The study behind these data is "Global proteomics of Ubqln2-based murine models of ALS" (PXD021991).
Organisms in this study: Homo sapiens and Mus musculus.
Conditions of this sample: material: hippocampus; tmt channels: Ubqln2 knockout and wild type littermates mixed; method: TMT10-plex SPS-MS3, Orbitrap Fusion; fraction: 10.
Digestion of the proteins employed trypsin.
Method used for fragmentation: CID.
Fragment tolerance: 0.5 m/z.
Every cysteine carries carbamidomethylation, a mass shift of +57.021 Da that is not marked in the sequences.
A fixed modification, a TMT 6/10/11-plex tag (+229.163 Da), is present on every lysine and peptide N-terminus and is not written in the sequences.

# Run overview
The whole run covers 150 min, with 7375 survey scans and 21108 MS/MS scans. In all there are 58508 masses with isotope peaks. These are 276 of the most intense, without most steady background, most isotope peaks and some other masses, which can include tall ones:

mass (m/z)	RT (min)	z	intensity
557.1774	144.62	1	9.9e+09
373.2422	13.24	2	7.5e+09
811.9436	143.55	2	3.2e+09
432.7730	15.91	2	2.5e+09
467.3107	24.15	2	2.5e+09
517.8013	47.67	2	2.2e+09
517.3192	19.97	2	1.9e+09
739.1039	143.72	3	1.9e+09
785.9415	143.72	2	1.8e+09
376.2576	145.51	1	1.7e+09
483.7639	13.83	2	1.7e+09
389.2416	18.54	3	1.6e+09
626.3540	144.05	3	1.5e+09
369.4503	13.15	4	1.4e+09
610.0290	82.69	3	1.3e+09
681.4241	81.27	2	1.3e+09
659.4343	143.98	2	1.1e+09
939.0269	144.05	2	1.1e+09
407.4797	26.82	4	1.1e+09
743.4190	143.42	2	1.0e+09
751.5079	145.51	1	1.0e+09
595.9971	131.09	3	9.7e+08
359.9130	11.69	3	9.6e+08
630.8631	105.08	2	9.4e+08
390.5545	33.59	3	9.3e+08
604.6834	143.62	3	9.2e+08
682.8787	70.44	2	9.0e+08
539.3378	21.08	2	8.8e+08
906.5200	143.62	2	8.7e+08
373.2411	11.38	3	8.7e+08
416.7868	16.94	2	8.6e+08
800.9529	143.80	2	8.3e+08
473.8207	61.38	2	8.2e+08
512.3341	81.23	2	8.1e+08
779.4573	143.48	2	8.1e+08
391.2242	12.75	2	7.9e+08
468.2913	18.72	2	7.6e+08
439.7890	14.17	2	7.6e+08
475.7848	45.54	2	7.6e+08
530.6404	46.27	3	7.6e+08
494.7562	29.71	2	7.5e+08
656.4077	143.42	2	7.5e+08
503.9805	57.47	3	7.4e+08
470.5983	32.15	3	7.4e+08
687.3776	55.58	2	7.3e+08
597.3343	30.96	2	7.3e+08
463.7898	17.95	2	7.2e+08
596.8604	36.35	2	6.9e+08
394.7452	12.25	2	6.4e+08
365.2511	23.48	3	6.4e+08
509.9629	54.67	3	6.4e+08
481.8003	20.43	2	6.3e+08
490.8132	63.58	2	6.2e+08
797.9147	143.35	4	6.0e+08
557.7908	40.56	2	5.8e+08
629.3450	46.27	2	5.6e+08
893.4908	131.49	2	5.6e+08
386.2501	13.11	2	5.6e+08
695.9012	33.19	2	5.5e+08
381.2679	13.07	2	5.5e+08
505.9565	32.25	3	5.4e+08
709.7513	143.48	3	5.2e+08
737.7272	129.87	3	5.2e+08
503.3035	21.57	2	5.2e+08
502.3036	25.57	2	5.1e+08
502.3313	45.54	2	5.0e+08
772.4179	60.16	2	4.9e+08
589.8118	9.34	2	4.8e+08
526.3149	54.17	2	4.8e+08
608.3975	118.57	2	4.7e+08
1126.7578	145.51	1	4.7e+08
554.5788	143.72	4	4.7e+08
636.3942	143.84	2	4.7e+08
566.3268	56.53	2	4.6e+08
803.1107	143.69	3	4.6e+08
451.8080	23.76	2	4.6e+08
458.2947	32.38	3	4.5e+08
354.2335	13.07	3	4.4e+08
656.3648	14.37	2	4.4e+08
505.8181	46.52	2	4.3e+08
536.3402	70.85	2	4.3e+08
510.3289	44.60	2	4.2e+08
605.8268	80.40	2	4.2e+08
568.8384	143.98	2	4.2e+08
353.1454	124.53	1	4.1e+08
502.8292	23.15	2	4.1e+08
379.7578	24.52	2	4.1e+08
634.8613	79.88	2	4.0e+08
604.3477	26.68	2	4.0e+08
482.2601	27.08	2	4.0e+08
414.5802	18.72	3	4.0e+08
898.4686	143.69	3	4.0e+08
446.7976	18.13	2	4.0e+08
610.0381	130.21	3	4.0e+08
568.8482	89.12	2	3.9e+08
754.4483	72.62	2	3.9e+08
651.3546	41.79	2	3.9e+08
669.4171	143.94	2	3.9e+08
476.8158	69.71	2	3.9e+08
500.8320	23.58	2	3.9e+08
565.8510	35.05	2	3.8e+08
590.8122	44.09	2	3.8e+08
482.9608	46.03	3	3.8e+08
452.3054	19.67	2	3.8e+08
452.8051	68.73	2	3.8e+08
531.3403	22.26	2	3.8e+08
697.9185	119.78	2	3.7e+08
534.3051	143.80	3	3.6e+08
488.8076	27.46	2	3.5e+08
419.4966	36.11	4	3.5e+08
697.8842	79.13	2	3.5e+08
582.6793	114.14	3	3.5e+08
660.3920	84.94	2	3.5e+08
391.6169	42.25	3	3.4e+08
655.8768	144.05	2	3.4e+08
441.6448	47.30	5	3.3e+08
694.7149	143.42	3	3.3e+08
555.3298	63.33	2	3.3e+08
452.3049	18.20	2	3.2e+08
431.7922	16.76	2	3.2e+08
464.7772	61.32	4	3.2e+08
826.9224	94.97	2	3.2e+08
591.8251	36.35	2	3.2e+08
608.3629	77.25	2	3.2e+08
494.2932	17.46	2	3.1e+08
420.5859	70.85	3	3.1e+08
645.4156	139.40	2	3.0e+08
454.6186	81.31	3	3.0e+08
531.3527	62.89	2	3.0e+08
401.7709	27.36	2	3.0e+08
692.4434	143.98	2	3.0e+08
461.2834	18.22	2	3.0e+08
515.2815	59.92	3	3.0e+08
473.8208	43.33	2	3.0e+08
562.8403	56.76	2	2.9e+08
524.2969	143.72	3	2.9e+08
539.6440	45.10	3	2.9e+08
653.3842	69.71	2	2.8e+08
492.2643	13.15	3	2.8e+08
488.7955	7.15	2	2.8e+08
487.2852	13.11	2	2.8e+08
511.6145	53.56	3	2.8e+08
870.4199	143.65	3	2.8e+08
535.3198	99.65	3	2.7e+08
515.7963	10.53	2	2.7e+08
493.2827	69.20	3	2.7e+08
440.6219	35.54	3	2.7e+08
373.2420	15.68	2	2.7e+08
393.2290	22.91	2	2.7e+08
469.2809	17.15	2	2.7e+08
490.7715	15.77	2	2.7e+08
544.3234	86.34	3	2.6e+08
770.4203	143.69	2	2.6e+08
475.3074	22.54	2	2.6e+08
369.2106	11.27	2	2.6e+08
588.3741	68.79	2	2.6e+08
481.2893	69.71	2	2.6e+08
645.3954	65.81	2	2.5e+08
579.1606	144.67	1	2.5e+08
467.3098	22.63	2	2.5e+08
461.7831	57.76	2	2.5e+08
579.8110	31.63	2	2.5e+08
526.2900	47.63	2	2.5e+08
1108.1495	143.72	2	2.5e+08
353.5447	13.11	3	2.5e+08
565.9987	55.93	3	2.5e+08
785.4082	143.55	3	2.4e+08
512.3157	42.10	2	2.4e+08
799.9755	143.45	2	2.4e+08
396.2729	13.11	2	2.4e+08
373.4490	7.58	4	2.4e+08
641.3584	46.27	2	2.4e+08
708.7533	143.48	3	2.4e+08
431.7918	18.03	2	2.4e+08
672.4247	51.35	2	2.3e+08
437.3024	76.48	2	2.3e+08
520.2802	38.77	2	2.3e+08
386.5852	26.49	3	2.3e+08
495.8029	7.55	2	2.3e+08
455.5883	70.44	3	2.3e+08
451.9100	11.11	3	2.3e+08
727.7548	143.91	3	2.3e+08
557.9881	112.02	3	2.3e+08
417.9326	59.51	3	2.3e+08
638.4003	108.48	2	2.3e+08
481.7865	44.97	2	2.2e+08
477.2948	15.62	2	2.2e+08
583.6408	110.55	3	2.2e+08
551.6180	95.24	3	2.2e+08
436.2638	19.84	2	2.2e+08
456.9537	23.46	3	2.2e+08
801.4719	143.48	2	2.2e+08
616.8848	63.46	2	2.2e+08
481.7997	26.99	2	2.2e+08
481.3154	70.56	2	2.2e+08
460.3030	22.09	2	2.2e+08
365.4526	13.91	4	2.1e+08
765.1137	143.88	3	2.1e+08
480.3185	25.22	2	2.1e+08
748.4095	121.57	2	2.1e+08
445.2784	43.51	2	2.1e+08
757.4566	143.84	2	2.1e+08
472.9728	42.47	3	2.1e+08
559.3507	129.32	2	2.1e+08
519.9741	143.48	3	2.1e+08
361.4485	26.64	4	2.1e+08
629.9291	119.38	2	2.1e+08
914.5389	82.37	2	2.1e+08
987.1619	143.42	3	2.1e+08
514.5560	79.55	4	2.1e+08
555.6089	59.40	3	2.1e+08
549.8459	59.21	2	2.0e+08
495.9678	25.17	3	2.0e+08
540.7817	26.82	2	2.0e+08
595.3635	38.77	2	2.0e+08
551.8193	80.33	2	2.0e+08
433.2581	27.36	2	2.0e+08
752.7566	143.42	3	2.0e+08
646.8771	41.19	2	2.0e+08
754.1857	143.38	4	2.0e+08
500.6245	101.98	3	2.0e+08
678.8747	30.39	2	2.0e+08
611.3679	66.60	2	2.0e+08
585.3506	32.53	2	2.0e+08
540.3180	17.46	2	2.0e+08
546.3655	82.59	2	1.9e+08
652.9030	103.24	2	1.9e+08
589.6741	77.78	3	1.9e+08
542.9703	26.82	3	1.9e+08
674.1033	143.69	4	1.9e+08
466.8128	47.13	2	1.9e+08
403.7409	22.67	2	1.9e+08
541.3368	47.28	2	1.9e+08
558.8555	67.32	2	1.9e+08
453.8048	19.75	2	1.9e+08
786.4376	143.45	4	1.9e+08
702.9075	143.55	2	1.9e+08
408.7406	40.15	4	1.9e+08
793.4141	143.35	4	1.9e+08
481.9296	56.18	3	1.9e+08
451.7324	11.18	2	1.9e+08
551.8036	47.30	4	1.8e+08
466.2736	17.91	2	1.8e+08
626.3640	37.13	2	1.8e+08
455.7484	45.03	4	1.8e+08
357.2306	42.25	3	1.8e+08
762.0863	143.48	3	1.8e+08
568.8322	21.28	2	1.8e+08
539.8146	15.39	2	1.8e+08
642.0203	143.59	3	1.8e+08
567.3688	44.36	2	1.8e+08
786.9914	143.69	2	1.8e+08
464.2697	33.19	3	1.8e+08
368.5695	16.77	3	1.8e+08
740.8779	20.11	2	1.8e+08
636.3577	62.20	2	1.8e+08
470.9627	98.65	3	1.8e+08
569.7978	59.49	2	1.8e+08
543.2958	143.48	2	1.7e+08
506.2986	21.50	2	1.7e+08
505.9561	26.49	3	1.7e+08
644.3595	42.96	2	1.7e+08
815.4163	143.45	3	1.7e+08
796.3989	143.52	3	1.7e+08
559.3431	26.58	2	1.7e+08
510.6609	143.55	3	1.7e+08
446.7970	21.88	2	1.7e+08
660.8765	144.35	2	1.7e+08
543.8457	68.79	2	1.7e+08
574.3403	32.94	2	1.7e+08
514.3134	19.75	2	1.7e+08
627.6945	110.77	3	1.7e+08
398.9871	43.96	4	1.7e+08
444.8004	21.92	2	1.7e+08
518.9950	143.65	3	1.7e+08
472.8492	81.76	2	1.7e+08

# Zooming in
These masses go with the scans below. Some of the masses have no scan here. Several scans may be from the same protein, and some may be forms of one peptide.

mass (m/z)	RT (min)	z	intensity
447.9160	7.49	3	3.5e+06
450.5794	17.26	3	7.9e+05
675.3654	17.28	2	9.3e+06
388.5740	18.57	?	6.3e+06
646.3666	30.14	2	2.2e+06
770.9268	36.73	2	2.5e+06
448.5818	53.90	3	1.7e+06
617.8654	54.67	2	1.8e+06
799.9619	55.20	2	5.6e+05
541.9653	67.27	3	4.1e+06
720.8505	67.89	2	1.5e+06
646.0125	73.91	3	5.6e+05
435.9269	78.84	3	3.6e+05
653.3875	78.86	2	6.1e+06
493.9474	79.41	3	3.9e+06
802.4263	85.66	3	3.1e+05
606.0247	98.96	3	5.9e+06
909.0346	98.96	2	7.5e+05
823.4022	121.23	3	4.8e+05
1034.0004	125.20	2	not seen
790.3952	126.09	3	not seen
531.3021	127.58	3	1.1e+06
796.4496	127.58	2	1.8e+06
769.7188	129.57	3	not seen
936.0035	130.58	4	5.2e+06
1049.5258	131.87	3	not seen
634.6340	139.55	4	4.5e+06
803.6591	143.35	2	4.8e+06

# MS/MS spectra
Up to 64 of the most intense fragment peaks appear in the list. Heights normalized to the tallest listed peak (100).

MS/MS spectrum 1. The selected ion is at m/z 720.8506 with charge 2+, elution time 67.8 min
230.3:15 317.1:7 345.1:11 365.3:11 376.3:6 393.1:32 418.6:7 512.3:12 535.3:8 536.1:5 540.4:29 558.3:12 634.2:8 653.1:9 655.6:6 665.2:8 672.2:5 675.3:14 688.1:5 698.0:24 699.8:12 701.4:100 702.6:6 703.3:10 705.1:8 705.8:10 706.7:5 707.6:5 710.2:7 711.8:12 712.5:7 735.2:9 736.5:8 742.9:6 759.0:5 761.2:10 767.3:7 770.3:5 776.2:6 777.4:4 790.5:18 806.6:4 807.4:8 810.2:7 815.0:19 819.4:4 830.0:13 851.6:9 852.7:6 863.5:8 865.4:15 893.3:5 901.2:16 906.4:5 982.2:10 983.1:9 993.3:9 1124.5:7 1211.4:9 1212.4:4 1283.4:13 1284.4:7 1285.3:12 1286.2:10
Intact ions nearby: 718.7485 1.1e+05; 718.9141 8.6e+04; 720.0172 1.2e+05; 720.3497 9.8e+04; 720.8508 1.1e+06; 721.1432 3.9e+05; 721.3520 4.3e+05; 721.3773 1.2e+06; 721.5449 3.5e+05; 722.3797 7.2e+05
Possible sequences:
1. SMSVAASCWGR - 90%
From: Membrane-associated phosphatidylinositol transfer protein 2 (Pitpnm2, Q6ZPQ6)
Annotation: {"b1": 317.1, "b3": 535.3, "b4": 634.2, "y5": 665.2, "p-18^2": 711.8, "y6": 736.5, "y7": 807.4, "b7": 863.5, "y8": 906.4, "y9": 993.3, "y10": 1124.5}

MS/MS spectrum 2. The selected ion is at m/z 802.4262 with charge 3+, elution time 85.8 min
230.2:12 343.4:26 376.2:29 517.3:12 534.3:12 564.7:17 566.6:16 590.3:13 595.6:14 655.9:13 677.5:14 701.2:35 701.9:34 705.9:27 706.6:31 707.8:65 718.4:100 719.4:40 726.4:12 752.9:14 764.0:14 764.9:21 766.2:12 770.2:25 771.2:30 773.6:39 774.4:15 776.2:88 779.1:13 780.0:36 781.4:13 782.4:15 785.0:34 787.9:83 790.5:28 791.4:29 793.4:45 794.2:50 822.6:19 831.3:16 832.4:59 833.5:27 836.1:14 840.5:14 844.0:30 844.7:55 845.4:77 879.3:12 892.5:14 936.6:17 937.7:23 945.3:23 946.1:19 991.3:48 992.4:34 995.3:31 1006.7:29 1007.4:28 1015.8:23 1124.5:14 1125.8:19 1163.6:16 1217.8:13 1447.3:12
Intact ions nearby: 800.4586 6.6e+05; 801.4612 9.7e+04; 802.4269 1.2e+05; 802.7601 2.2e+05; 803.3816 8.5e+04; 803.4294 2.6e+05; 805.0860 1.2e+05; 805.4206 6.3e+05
Possible sequences:
1. FNSVVTNPQGHYNPSTGK - 99%
From: Complement C1q subcomponent subunit C (C1qc, Q02105)
Annotation: {"y1": 376.2, "y3": 534.3, "y8^2": 566.6, "y9^2": 595.6, "b11^2": 705.9, "y11^2": 707.8, "y5": 718.4, "y5 13C": 719.4, "y12^2": 764.9, "b5": 776.2, "b12^2": 787.9, "y6": 832.4, "y6 13C": 833.5, "b13^2": 844.7, "b15^2": 936.6, "b7": 991.3, "b7 13C": 992.4, "y7": 995.3, "b17^2": 1015.8}

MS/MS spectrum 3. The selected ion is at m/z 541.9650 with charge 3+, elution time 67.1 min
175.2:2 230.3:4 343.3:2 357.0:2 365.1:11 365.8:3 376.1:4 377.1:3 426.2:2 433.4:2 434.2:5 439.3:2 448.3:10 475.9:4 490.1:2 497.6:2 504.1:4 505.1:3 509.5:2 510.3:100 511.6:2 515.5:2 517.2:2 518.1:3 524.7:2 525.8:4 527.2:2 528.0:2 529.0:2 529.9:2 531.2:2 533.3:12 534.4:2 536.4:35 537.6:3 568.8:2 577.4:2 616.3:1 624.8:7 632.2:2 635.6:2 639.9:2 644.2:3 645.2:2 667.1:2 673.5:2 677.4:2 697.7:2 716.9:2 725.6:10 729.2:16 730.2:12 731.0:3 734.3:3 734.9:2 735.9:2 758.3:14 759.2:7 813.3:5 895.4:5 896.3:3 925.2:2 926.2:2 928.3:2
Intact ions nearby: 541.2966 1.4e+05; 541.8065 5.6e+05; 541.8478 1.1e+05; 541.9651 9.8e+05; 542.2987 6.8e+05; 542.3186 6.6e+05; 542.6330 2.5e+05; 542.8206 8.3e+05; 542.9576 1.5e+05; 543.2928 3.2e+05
Possible sequences:
1. FPAVNHPQSLER - 95%
From: Cyclin-dependent kinase-like 5 (Cdkl5, Q3UTQ8)
Annotation: {"y6^2": 365.1, "b6^2": 448.3, "y4": 504.1, "y9-18^2": 531.2, "b4": 644.2, "b11^2": 725.6, "y6": 729.2, "b5": 758.3, "b5 13C": 759.2, "b6": 895.4, "b6 13C": 896.3}

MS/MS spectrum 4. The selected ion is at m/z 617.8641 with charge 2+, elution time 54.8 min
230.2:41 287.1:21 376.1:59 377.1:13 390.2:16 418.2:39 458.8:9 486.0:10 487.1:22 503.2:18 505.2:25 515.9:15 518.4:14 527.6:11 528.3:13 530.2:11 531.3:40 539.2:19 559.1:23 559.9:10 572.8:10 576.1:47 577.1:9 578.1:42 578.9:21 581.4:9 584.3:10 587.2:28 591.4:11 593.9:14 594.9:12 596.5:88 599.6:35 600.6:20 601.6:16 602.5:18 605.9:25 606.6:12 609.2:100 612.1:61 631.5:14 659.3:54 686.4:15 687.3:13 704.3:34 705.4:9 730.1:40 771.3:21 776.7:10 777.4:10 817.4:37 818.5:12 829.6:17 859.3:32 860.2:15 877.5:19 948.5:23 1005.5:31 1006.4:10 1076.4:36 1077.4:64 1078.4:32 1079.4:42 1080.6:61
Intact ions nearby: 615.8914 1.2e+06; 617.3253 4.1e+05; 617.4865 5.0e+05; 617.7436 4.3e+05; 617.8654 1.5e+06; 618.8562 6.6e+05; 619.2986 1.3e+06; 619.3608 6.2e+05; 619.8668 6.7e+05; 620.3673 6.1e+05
Possible sequences:
1. GMLQAEK - 99%
From: Nucleoprotein TPR (Tpr, F6ZDS4) (or a close relative)
Annotation: {"b1": 287.1, "y1": 376.1, "y1 13C": 377.1, "a2": 390.2, "b2": 418.2, "y2-18": 487.1, "a3": 503.2, "y2": 505.2, "b3": 531.3, "y3": 576.1, "y3 13C": 577.1, "b4": 659.3, "y4": 704.3, "y4 13C": 705.4, "y5": 817.4, "y5 13C": 818.5, "b6": 859.3, "b6 13C": 860.2, "y6": 948.5}

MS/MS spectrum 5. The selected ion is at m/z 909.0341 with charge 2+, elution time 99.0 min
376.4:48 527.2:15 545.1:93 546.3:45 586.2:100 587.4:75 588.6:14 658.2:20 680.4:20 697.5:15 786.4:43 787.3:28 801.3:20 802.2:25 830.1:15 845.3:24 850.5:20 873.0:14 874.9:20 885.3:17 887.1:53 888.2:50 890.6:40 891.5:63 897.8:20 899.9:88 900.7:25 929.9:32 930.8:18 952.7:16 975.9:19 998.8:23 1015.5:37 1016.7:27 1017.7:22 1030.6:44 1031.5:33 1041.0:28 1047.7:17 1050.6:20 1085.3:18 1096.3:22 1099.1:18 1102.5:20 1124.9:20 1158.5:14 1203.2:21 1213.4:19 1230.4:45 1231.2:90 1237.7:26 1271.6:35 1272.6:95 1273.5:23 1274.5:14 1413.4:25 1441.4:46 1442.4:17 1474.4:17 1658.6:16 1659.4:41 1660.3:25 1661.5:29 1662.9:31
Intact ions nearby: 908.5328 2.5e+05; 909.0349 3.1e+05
Possible sequences:
1. ISDLQTQSQPLK selected as M+1 - 50%
2. LSDLQTQSQPLK selected as M+1 - 50%
Mass alone cannot separate the I and L versions.
From: Cyclin-dependent kinase-like 5 (Cdkl5, Q3UTQ8)
Annotation for the first candidate: {"y1": 376.4, "b3-18": 527.2, "b3": 545.1, "b3 13C": 546.3, "y3": 586.2, "b4": 658.2, "b5": 786.4, "b5 13C": 787.3, "y5": 801.3, "p-18^2": 899.9, "b7": 1015.5, "b7 13C": 1016.7, "y7": 1030.6, "y7 13C": 1031.5, "b8": 1102.5, "y8": 1158.5, "b9-17": 1213.4, "b9": 1230.4, "y9": 1271.6}

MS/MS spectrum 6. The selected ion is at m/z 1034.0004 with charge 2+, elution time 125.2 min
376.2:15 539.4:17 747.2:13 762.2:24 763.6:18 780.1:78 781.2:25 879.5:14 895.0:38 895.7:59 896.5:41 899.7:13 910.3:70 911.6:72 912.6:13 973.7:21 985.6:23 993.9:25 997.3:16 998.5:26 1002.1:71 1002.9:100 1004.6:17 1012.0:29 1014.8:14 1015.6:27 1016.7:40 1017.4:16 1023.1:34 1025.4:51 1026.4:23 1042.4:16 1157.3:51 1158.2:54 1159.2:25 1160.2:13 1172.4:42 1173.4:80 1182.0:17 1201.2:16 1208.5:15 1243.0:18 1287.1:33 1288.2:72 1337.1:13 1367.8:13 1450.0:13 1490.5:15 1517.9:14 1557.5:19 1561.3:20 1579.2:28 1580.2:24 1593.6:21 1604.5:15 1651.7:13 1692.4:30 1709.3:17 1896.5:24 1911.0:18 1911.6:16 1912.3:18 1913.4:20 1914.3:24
Possible sequences:
1. SFNSDDFDYEELK - 99%
From: Glucose-induced degradation protein 4 homolog (Gid4, Q9CPY6)
Annotation: {"y1": 376.2, "y4": 747.2, "b5-18": 762.2, "b5": 780.1, "b5 13C": 781.2, "b6": 895.0, "y5": 910.3, "y6": 1025.4, "y6 13C": 1026.4, "b7": 1042.4, "b8": 1157.3, "y7": 1172.4, "b11-17": 1561.3}

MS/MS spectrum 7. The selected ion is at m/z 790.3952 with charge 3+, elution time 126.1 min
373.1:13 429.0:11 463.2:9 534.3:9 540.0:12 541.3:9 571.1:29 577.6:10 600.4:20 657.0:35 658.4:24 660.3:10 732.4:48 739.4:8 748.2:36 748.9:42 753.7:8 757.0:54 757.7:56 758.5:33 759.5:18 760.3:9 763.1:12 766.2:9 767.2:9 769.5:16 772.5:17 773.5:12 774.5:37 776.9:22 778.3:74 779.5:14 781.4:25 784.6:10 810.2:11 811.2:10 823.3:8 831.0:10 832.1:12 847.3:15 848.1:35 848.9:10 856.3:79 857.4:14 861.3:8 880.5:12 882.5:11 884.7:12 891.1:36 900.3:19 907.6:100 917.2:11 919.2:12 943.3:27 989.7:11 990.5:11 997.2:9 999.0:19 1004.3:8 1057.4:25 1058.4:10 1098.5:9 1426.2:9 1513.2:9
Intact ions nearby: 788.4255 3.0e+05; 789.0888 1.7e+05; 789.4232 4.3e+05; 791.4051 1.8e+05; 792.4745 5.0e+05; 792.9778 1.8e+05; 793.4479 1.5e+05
Possible sequences:
1. YFPSSCLDLNSPTSPTPTR - 99%
From: Cyclin-dependent kinase-like 5 (Cdkl5, Q3UTQ8)
Annotation: {"y3": 373.1, "b2": 540.0, "y5": 571.1, "b9^2": 657.0, "y6": 658.4, "b11-18^2": 748.2, "b11^2": 757.7, "p-18^3": 784.6, "y15^2": 823.3, "b13-18^2": 847.3, "y8": 856.3, "y8 13C": 857.4, "b14-18^2": 891.1, "b14^2": 900.3, "y9": 943.3, "b16^2": 999.0, "y10": 1057.4, "y10 13C": 1058.4}

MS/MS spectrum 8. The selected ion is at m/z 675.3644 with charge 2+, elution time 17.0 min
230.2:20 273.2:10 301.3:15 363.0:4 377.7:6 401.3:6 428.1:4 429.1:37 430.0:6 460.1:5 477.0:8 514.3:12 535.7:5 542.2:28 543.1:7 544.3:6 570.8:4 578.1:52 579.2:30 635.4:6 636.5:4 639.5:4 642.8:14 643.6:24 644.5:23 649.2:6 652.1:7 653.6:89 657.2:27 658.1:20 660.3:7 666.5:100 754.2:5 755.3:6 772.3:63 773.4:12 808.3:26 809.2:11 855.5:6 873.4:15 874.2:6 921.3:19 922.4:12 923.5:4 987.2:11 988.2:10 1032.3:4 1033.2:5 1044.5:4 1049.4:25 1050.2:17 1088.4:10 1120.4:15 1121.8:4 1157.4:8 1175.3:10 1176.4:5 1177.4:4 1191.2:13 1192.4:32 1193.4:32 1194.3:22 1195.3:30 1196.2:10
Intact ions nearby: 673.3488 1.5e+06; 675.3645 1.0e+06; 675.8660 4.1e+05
Possible sequences:
1. AQITETNTSR - 99%
From: Cyclin-dependent kinase-like 5 (Cdkl5, Q3UTQ8)
Annotation: {"a1": 273.2, "b1": 301.3, "y3": 363.0, "a2": 401.3, "b2": 429.1, "b2 13C": 430.0, "y4-17": 460.1, "y4": 477.0, "a3": 514.3, "b3": 542.2, "b3 13C": 543.1, "y5": 578.1, "p-18^2": 666.5, "b5-18": 754.2, "b5-17": 755.3, "b5": 772.3, "b5 13C": 773.4, "y7": 808.3, "y7 13C": 809.2, "b6-18": 855.5, "b6": 873.4, "y8": 921.3, "y8 13C": 922.4, "b7": 987.2, "y9-17": 1032.3, "y9": 1049.4, "y9 13C": 1050.2, "b8": 1088.4, "b9-18": 1157.4, "b9": 1175.3, "b9 13C": 1176.4}

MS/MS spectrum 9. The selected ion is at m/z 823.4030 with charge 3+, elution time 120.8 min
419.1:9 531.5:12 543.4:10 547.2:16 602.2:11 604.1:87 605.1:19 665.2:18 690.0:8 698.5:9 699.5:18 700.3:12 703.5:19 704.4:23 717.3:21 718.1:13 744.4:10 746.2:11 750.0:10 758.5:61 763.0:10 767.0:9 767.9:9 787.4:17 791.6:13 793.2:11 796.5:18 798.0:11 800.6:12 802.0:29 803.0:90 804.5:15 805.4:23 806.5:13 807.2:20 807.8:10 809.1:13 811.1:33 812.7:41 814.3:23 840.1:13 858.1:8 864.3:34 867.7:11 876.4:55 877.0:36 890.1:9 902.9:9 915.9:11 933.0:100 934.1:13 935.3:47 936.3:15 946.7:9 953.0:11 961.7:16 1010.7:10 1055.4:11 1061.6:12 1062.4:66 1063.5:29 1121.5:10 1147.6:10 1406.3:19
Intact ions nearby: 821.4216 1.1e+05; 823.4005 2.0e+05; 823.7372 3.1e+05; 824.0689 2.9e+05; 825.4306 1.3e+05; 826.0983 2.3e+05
Possible sequences:
1. AEQENNFPTSSVAFLGQDER - 99%
From: E3 ubiquitin-protein ligase UBR5 (Ubr5, Q80TP3)
Annotation: {"y3": 419.1, "y4": 547.2, "y5": 604.1, "y5 13C": 605.1, "b10-18^2": 665.2, "y6": 717.3, "y6 13C": 718.1, "b12-18^2": 758.5, "b13^2": 803.0, "y7": 864.3, "b14^2": 876.4, "b15^2": 933.0, "y8": 935.3, "y8 13C": 936.3, "b7": 1062.4, "b7 13C": 1063.5, "y10": 1121.5, "b19^2": 1147.6}

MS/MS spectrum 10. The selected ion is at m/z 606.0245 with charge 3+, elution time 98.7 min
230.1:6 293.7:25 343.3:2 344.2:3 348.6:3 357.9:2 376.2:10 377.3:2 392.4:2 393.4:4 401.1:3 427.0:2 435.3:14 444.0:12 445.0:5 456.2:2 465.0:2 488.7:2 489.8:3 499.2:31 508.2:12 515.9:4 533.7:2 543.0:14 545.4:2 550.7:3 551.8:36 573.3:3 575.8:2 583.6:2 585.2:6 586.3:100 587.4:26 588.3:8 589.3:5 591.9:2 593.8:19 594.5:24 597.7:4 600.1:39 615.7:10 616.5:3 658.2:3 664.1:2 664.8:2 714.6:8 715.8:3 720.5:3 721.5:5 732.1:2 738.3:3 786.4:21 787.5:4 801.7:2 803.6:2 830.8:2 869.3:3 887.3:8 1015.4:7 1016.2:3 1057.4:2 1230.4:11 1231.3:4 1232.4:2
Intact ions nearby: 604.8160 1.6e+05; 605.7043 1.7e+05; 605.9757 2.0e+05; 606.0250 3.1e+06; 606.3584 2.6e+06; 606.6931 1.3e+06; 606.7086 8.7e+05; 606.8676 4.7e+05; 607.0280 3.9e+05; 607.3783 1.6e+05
Possible sequences:
1. LSDLQTQSQPLK - 60%
2. ISDLQTQSQPLK - 35%
Mass alone cannot separate the I and L versions.
From: Cyclin-dependent kinase-like 5 (Cdkl5, Q3UTQ8)
Annotation for the first candidate: {"y3^2": 293.7, "y1": 376.2, "y1 13C": 377.3, "y5^2": 401.1, "b6-18^2": 435.3, "b6^2": 444.0, "b7-18^2": 499.2, "b7^2": 508.2, "y7^2": 515.9, "b8-18^2": 543.0, "b8^2": 551.8, "y3": 586.3, "y3 13C": 587.4, "p-18^3": 600.1, "b9^2": 615.7, "b4": 658.2, "b5": 786.4, "b5 13C": 787.5, "b6": 887.3, "b7": 1015.4, "b9": 1230.4, "b9 13C": 1231.3}

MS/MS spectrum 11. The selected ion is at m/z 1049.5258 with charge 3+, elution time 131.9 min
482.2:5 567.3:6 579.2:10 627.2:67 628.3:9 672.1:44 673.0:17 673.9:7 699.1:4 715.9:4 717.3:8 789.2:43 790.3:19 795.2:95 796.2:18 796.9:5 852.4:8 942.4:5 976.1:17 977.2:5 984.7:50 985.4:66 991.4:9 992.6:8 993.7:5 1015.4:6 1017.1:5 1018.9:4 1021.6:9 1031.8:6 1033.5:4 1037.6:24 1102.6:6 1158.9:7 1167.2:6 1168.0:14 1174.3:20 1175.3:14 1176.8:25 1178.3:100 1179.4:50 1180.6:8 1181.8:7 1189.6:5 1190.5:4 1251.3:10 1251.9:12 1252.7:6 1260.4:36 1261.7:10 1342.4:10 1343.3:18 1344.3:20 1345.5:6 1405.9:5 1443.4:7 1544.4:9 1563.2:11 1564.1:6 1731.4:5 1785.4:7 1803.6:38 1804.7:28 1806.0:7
Possible sequences:
1. EGYPLPYEPPATDGSPGPTPVPAPGPGSGR - 90%
From: Disks large-associated protein 3 (Dlgap3, Q6PFD5)
Annotation: {"b3": 579.2, "y7": 627.2, "y7 13C": 628.3, "y15^2": 672.1, "y16^2": 715.9, "b5": 789.2, "b5 13C": 790.3, "y9": 795.2, "y9 13C": 796.2, "y19^2": 852.4, "y22-18^2 or y22-17^2": 976.1, "y22^2": 985.4, "y11": 991.4, "b18-18^2": 1018.9, "b21-18^2 or b21-17^2": 1168.0, "b21^2": 1176.8, "b8": 1178.3, "y13": 1189.6, "y13 13C": 1190.5, "b23-18^2 or b23-17^2": 1251.9, "b23^2": 1260.4, "y15": 1343.3, "b11": 1443.4, "b12": 1544.4, "b15": 1803.6, "b15 13C": 1804.7}

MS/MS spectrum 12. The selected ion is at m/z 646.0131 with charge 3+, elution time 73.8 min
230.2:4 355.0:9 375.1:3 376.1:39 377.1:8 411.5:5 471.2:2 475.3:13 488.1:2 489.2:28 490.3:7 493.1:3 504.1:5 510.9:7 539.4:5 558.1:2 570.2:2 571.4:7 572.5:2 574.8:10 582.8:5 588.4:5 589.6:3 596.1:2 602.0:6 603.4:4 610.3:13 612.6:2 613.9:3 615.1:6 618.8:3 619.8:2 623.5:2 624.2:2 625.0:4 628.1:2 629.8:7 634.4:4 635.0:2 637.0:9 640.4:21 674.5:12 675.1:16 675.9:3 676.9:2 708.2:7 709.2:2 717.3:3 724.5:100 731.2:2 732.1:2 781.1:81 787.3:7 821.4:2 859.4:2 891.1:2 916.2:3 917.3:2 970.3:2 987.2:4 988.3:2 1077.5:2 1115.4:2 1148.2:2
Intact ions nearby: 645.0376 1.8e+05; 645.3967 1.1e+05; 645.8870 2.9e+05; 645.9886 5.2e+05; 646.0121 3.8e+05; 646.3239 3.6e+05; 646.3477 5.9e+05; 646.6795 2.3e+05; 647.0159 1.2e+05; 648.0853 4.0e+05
Possible sequences:
1. NTGSCQEAAAEVLK - 99%
From: Serine palmitoyltransferase 2 (Sptlc2, P97363)
Annotation: {"y1": 376.1, "y1 13C": 377.1, "y2": 489.2, "y2 13C": 490.3, "b8^2": 539.4, "b9^2": 574.8, "y3": 588.4, "b10^2": 610.3, "p-18^3": 640.4, "y10^2": 674.5, "b11^2": 675.1, "b12^2": 724.5, "b13^2": 781.1, "b8": 1077.5}

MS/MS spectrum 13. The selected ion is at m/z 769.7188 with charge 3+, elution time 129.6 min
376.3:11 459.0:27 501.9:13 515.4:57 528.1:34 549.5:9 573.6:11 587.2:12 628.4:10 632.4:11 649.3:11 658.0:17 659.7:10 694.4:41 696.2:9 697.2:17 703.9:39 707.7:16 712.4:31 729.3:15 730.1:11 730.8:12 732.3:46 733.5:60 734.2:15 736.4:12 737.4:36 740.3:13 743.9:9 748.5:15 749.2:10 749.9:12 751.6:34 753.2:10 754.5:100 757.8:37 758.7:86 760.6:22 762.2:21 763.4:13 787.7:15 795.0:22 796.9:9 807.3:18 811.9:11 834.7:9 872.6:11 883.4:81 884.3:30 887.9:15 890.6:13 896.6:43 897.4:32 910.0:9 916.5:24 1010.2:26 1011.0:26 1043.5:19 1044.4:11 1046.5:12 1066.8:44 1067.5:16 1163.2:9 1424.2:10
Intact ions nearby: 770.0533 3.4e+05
Possible sequences:
1. SPNPSGFSCTCPTGINLLR - 90%
From: Low-density lipoprotein receptor-related protein 4 (Lrp4, Q8VI56)
Annotation: {"y4": 515.4, "b3": 528.1, "y5": 628.4, "b5-18": 694.4, "y12^2": 696.2, "b11-18^2": 703.9, "b5": 712.4, "b13^2": 811.9, "y8": 883.4, "y8 13C": 884.3, "b15-18^2": 887.9, "y16^2": 890.6, "b15^2": 896.6, "b7": 916.5, "y9": 1043.5, "y9 13C": 1044.4, "b18^2": 1066.8}

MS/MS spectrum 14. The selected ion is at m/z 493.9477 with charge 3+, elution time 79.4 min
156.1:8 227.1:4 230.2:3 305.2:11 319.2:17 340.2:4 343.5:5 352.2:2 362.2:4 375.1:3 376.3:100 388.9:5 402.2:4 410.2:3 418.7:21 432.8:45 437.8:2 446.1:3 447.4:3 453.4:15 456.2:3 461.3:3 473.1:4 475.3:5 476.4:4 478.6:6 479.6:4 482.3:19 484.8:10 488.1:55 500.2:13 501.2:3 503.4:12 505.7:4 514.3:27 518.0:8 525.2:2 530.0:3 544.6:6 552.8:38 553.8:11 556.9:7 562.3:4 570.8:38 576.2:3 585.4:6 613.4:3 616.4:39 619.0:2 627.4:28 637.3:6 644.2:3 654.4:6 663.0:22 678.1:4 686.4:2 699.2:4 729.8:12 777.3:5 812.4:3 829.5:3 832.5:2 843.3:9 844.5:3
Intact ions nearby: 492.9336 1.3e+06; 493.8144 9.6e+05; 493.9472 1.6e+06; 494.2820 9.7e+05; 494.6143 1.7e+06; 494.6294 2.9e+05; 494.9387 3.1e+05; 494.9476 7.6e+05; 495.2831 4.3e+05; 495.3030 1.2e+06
Possible sequences:
1. NVGHNIYILAH - 99%
From: Inositol 1,4,5-trisphosphate-gated calcium channel ITPR1 (Itpr1, P11881)
Annotation: {"y1": 156.1, "y2": 227.1, "b4^2": 319.2, "y3": 340.2, "b5^2": 376.3, "b6^2": 432.8, "y4": 453.4, "b3-18 or y8-17^2": 482.3, "p-18^3": 488.1, "b3": 500.2, "b3 13C": 501.2, "b7^2": 514.3, "b8^2": 570.8, "y5": 616.4, "b9^2": 627.4, "b4": 637.3, "b10^2": 663.0, "y7": 843.3, "y7 13C": 844.5}

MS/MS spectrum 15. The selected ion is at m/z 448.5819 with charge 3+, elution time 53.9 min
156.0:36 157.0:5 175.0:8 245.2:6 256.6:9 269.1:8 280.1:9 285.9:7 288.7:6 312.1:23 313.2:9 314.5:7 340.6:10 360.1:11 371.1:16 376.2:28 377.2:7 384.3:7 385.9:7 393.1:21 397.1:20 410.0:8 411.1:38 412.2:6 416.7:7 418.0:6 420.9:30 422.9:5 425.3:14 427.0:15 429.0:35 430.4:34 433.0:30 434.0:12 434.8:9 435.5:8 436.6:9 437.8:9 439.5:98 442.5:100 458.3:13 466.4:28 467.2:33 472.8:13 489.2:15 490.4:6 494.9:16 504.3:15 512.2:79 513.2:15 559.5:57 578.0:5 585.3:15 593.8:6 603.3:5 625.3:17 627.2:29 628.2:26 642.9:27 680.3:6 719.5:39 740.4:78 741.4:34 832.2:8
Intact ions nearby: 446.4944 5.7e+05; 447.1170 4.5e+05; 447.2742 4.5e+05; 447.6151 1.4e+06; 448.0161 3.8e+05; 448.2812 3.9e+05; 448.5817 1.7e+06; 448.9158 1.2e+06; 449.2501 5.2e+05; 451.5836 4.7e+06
Possible sequences:
1. SIQ[Deamidated]CLTVHR - 99%
From: WD repeat-containing protein 1 (Wdr1, O88342)
Annotation: {"y1": 175.0, "y4^2": 256.6, "y2": 312.1, "b4^2": 360.1, "y6-18^2": 384.3, "y6^2 or y3-18": 393.1, "y3": 411.1, "b5^2": 416.7, "b2": 430.4, "p-18^3": 442.5, "b6^2": 467.2, "y4": 512.2, "y4 13C": 513.2, "b3": 559.5, "b8^2": 585.3, "y5": 625.3, "b4": 719.5, "b5": 832.2}

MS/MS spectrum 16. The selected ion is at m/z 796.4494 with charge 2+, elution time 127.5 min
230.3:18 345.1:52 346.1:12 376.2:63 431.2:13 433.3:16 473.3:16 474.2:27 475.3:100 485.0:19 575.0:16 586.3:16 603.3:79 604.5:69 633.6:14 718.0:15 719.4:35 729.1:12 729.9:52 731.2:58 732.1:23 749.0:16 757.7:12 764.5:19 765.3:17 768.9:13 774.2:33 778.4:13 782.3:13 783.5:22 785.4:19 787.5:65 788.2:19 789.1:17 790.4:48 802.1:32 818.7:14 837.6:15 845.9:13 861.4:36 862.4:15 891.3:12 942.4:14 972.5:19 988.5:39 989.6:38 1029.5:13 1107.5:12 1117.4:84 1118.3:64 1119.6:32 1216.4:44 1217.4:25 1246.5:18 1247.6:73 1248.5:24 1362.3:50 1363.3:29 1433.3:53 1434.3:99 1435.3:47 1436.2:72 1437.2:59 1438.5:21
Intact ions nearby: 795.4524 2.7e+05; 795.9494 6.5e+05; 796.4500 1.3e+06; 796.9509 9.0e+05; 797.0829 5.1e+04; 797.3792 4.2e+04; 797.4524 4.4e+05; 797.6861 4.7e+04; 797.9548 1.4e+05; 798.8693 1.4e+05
Possible sequences:
1. PFEQAWEVK - 99%
From: Reticulon-4 (Rtn4, Q99P72)
Annotation: {"y1": 376.2, "y5^2": 431.2, "b2": 474.2, "y2": 475.3, "y3-18 or b3-17": 586.3, "b3": 603.3, "y8^2": 633.6, "b4": 731.2, "b4 13C": 732.1, "b5-17": 785.4, "p-18^2": 787.5, "p-17^2": 788.2, "y4": 790.4, "b5": 802.1, "y5": 861.4, "y5 13C": 862.4, "y6-17": 972.5, "b6": 988.5, "b7": 1117.4, "b7 13C": 1118.3, "b8": 1216.4, "b8 13C": 1217.4}

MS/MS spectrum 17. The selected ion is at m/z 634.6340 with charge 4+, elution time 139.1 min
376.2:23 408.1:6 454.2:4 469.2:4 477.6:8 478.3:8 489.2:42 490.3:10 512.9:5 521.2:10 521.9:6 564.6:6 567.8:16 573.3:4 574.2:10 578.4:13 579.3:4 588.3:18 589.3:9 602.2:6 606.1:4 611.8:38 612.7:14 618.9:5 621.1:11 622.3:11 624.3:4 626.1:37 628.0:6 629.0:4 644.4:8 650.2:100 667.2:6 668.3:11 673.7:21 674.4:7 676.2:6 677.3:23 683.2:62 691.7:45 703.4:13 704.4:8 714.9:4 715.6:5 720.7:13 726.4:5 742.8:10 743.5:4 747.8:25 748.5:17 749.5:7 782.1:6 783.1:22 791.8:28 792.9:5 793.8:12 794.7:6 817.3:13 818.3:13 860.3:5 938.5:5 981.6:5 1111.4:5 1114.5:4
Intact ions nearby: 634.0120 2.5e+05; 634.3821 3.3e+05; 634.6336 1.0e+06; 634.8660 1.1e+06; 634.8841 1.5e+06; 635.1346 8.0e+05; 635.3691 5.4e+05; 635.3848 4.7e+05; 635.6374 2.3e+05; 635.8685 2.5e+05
Possible sequences:
1. DIKPENLLISHNDVLK - 99%
From: Cyclin-dependent kinase-like 5 (Cdkl5, Q3UTQ8)
Annotation: {"y1": 376.2, "y6^2": 477.6, "y2": 489.2, "y2 13C": 490.3, "b5^2 or y7^2": 521.2, "b6^2": 578.4, "y3": 588.3, "y3 13C": 589.3, "b12^3": 611.8, "b13^3": 650.2, "b14^3": 683.2, "b8^2": 691.7, "y4": 703.4, "b15^3": 720.7, "y11^2 or b9^2": 747.8, "b10^2": 791.8, "y5": 817.3}

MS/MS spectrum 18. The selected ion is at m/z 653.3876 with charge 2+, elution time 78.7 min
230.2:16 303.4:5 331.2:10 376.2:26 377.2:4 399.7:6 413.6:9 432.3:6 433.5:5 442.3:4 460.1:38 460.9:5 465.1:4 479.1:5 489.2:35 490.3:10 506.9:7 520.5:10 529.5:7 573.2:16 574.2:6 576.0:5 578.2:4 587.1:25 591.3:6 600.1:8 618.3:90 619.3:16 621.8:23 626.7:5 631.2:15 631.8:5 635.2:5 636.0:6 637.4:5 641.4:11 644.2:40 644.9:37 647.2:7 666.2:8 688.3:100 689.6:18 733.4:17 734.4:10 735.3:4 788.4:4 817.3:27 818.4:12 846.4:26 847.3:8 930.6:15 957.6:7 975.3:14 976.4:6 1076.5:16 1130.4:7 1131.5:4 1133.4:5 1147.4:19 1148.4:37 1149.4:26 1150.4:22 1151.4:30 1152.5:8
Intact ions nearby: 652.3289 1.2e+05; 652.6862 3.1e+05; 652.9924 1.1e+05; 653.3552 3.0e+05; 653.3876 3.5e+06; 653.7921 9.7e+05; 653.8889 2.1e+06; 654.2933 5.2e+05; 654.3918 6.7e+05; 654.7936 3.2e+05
Possible sequences:
1. TELDELK - 99%
From: Huntingtin-interacting protein 1 (Hip1, Q8VD75)
Annotation: {"b1": 331.2, "y1": 376.2, "y1 13C": 377.2, "a2": 432.3, "b2": 460.1, "y2": 489.2, "y2 13C": 490.3, "b3": 573.2, "b3 13C": 574.2, "y3": 618.3, "y3 13C": 619.3, "p-18^2": 644.2, "b4": 688.3, "y4": 733.4, "y4 13C": 734.4, "b5": 817.3, "b5 13C": 818.4, "y5": 846.4, "y5 13C": 847.3, "y6-18": 957.6, "y6": 975.3, "y6 13C": 976.4}

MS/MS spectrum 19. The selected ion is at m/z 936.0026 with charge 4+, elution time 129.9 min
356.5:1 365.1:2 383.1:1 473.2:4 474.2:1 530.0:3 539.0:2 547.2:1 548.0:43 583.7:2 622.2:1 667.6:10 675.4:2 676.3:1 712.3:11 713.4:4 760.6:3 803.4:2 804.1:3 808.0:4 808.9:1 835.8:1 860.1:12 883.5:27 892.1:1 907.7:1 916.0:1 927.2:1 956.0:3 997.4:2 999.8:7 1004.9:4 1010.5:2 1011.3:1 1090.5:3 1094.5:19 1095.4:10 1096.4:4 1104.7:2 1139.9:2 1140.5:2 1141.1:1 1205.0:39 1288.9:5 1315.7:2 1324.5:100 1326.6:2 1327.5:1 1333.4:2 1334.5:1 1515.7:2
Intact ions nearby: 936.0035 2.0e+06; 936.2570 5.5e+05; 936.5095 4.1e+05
Possible sequences:
1. LPEDDEPPARPPAPAGASPLAEPAAPPSTPAAPK - 90%
From: Reticulon-4 (Rtn4, Q99P72)
Annotation: {"y2": 473.2, "y2 13C": 474.2, "y9^2": 548.0, "y12^2": 667.6, "b10^2": 675.4, "y5": 712.3, "y5 13C": 713.4, "b13^2": 808.0, "b17^2": 956.0, "b18^2": 999.8, "y22-18^2": 1090.5, "y9": 1094.5, "y9 13C": 1095.4, "b20^2": 1104.7, "b22^2": 1205.0, "b24^2": 1288.9, "b25^2": 1324.5}

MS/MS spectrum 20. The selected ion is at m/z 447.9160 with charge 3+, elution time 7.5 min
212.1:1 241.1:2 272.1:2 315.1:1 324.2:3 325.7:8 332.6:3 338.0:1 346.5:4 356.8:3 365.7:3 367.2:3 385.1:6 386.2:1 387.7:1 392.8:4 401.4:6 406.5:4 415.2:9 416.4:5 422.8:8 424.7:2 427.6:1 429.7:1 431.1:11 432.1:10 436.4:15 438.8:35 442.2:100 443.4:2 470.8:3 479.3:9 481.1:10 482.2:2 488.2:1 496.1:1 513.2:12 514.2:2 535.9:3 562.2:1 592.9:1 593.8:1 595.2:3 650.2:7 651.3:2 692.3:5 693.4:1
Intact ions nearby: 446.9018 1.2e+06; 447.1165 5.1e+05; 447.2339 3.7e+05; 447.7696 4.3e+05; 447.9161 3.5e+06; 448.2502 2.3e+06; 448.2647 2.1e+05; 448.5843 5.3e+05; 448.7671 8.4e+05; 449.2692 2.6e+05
Possible sequences:
1. HNPNHQLPR - 99%
From: BMP/retinoic acid-inducible neural-specific protein 1 (Brinp1, Q920P3)
Annotation: {"y2": 272.1, "y5^2": 325.7, "b4^2": 346.5, "y3": 385.1, "y3 13C": 386.2, "b5^2": 415.2, "y7^2": 431.1, "p-18^3": 442.2, "b6^2": 479.3, "b2": 481.1, "b2 13C": 482.2, "y4": 513.2, "y4 13C": 514.2, "b7^2": 535.9, "y5": 650.2, "y5 13C": 651.3, "b4": 692.3, "b4 13C": 693.4}

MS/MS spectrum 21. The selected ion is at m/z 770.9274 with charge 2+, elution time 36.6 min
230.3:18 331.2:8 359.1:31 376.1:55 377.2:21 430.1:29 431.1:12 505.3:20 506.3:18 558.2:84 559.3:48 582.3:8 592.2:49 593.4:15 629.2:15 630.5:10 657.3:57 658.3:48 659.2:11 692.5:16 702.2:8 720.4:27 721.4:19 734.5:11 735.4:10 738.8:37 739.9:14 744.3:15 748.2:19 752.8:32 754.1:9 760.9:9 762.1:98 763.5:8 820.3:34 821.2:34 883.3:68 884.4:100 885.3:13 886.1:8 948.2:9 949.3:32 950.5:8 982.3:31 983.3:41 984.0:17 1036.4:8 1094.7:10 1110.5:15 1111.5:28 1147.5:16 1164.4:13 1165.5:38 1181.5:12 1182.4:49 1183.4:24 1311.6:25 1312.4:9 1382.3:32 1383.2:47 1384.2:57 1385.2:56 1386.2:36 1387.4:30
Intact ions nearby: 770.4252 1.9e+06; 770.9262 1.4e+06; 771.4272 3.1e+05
Possible sequences:
1. EAQVYQSEK selected as M+1 - 90%
2. EFSCVALEK - 5%
More than one peptide fits the precursor and some of the fragments.
From: Centrosomal protein of 170 kDa (Cep170, Q6A065)
Annotation for the first candidate: {"a1": 331.2, "b1": 359.1, "y1": 376.1, "b2": 430.1, "b2 13C": 431.1, "y2": 505.3, "b3": 558.2, "y3": 592.2, "y3 13C": 593.4, "a4": 629.2, "b4": 657.3, "y4": 720.4, "p-17^2": 762.1, "b5": 820.3, "y5": 883.3, "y6": 982.3, "y7": 1110.5, "b8": 1164.4, "y8": 1181.5}

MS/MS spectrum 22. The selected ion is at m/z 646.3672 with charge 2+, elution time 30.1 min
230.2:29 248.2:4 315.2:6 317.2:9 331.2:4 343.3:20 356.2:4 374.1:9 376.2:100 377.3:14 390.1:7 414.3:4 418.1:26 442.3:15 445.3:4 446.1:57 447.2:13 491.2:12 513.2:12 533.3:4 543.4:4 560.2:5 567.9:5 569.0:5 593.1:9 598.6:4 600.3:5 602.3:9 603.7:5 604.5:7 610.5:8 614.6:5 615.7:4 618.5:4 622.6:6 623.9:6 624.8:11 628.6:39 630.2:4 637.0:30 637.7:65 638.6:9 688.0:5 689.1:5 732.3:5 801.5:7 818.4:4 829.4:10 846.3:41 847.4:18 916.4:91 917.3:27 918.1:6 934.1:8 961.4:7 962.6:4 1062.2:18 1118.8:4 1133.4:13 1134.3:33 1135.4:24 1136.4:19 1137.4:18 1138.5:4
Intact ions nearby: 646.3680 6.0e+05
Possible sequences:
1. TDNQLDK - 99%
From: Huntingtin-interacting protein 1-related protein (Hip1r, Q9JKY5)
Annotation: {"b1": 331.2, "y1": 376.2, "y1 13C": 377.3, "a2": 418.1, "b2": 446.1, "b2 13C": 447.2, "y2": 491.2, "b3": 560.2, "p-18^2": 637.7, "y4": 732.3, "b5": 801.5, "y5-17": 829.4, "y5": 846.3, "y5 13C": 847.4, "b6": 916.4, "b6 13C": 917.3, "y6": 961.4}

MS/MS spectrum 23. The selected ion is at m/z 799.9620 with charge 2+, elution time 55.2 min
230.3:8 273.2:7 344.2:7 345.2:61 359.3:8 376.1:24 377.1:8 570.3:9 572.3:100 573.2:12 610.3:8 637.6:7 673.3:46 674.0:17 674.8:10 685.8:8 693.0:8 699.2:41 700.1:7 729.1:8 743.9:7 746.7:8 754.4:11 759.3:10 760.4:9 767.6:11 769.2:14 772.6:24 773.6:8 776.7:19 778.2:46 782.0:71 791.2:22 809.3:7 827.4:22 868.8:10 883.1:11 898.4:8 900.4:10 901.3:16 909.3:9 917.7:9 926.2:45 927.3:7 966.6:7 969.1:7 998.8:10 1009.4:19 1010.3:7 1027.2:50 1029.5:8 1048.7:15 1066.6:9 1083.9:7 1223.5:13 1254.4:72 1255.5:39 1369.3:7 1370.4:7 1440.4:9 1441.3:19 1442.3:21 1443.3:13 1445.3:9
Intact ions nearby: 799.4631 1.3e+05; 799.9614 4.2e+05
Possible sequences:
1. DPQEQVTPVK - 99%
From: Inositol 1,4,5-trisphosphate-gated calcium channel ITPR1 (Itpr1, P11881)
Annotation: {"b1": 345.2, "y1": 376.1, "y1 13C": 377.1, "b3 or y8-18^2": 570.3, "y3": 572.3, "y3 13C": 573.2, "y4": 673.3, "b4": 699.2, "b4 13C": 700.1, "y5-18": 754.4, "y5": 772.6, "y5 13C": 773.6, "p-18^2": 791.2, "b5-18": 809.3, "b5": 827.4, "a6": 898.4, "y6": 900.4, "b6-17": 909.3, "b6": 926.2, "b6 13C": 927.3, "b7-18": 1009.4, "b7": 1027.2, "y7": 1029.5, "b9": 1223.5, "y9": 1254.4, "y9 13C": 1255.5}

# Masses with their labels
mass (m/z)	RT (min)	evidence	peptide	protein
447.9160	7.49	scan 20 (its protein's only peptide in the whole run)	HNPNHQLPR	Brinp1 (rests on one peptide)
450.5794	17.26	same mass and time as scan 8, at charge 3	AQITETNTSR	Cdkl5
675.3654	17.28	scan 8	AQITETNTSR	Cdkl5
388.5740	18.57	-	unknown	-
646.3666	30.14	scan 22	TDNQLDK	Hip1r
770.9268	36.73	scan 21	EAQVYQSEK selected as M+1	Cep170
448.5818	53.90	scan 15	SIQ[Deamidated]CLTVHR	Wdr1
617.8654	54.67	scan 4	GMLQAEK	Tpr (or a close relative)
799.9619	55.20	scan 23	DPQEQVTPVK	Itpr1
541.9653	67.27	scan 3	FPAVNHPQSLER	Cdkl5
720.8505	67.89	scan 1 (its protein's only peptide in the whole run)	SMSVAASCWGR	Pitpnm2 (rests on one peptide)
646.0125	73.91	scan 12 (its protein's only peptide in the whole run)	NTGSCQEAAAEVLK	Sptlc2 (rests on one peptide)
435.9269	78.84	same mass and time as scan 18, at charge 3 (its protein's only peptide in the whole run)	TELDELK	Hip1 (rests on one peptide)
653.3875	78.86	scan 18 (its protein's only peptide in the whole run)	TELDELK	Hip1 (rests on one peptide)
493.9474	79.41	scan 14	NVGHNIYILAH	Itpr1
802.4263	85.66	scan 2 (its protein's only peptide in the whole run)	FNSVVTNPQGHYNPSTGK	C1qc (rests on one peptide)
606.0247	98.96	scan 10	LSDLQTQSQPLK (I or L uncertain)	Cdkl5
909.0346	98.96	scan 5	ISDLQTQSQPLK selected as M+1 (I or L uncertain)	Cdkl5
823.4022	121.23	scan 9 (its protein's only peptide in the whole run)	AEQENNFPTSSVAFLGQDER	Ubr5 (rests on one peptide)
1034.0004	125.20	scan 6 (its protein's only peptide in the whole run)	SFNSDDFDYEELK	Gid4 (rests on one peptide)
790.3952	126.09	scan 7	YFPSSCLDLNSPTSPTPTR	Cdkl5
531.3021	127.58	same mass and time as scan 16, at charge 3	PFEQAWEVK	Rtn4
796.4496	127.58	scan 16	PFEQAWEVK	Rtn4
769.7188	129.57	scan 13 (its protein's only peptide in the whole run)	SPNPSGFSCTCPTGINLLR	Lrp4 (rests on one peptide)
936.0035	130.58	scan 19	LPEDDEPPARPPAPAGASPLAEPAAPPSTPAAPK	Rtn4
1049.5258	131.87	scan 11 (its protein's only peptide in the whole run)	EGYPLPYEPPATDGSPGPTPVPAPGPGSGR	Dlgap3 (rests on one peptide)
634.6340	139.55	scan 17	DIKPENLLISHNDVLK	Cdkl5
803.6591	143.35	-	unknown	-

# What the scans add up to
- Scans 3, 5, 7, 8, 10 and 17: 6 peptides of Cyclin-dependent kinase-like 5 (Cdkl5, Q3UTQ8). These scans cover residues 135-150, 249-260, 506-534 and 826-837 of its 938 residues.
- Scans 14 and 23: 2 peptides of Inositol 1,4,5-trisphosphate-gated calcium channel ITPR1 (Itpr1, P11881). These scans cover residues 793-802 and 2150-2160 of its 2749 residues.
- Scans 16 and 19: 2 peptides of Reticulon-4 (Rtn4, Q99P72). These scans cover residues 128-161 and 372-380 of its 1162 residues.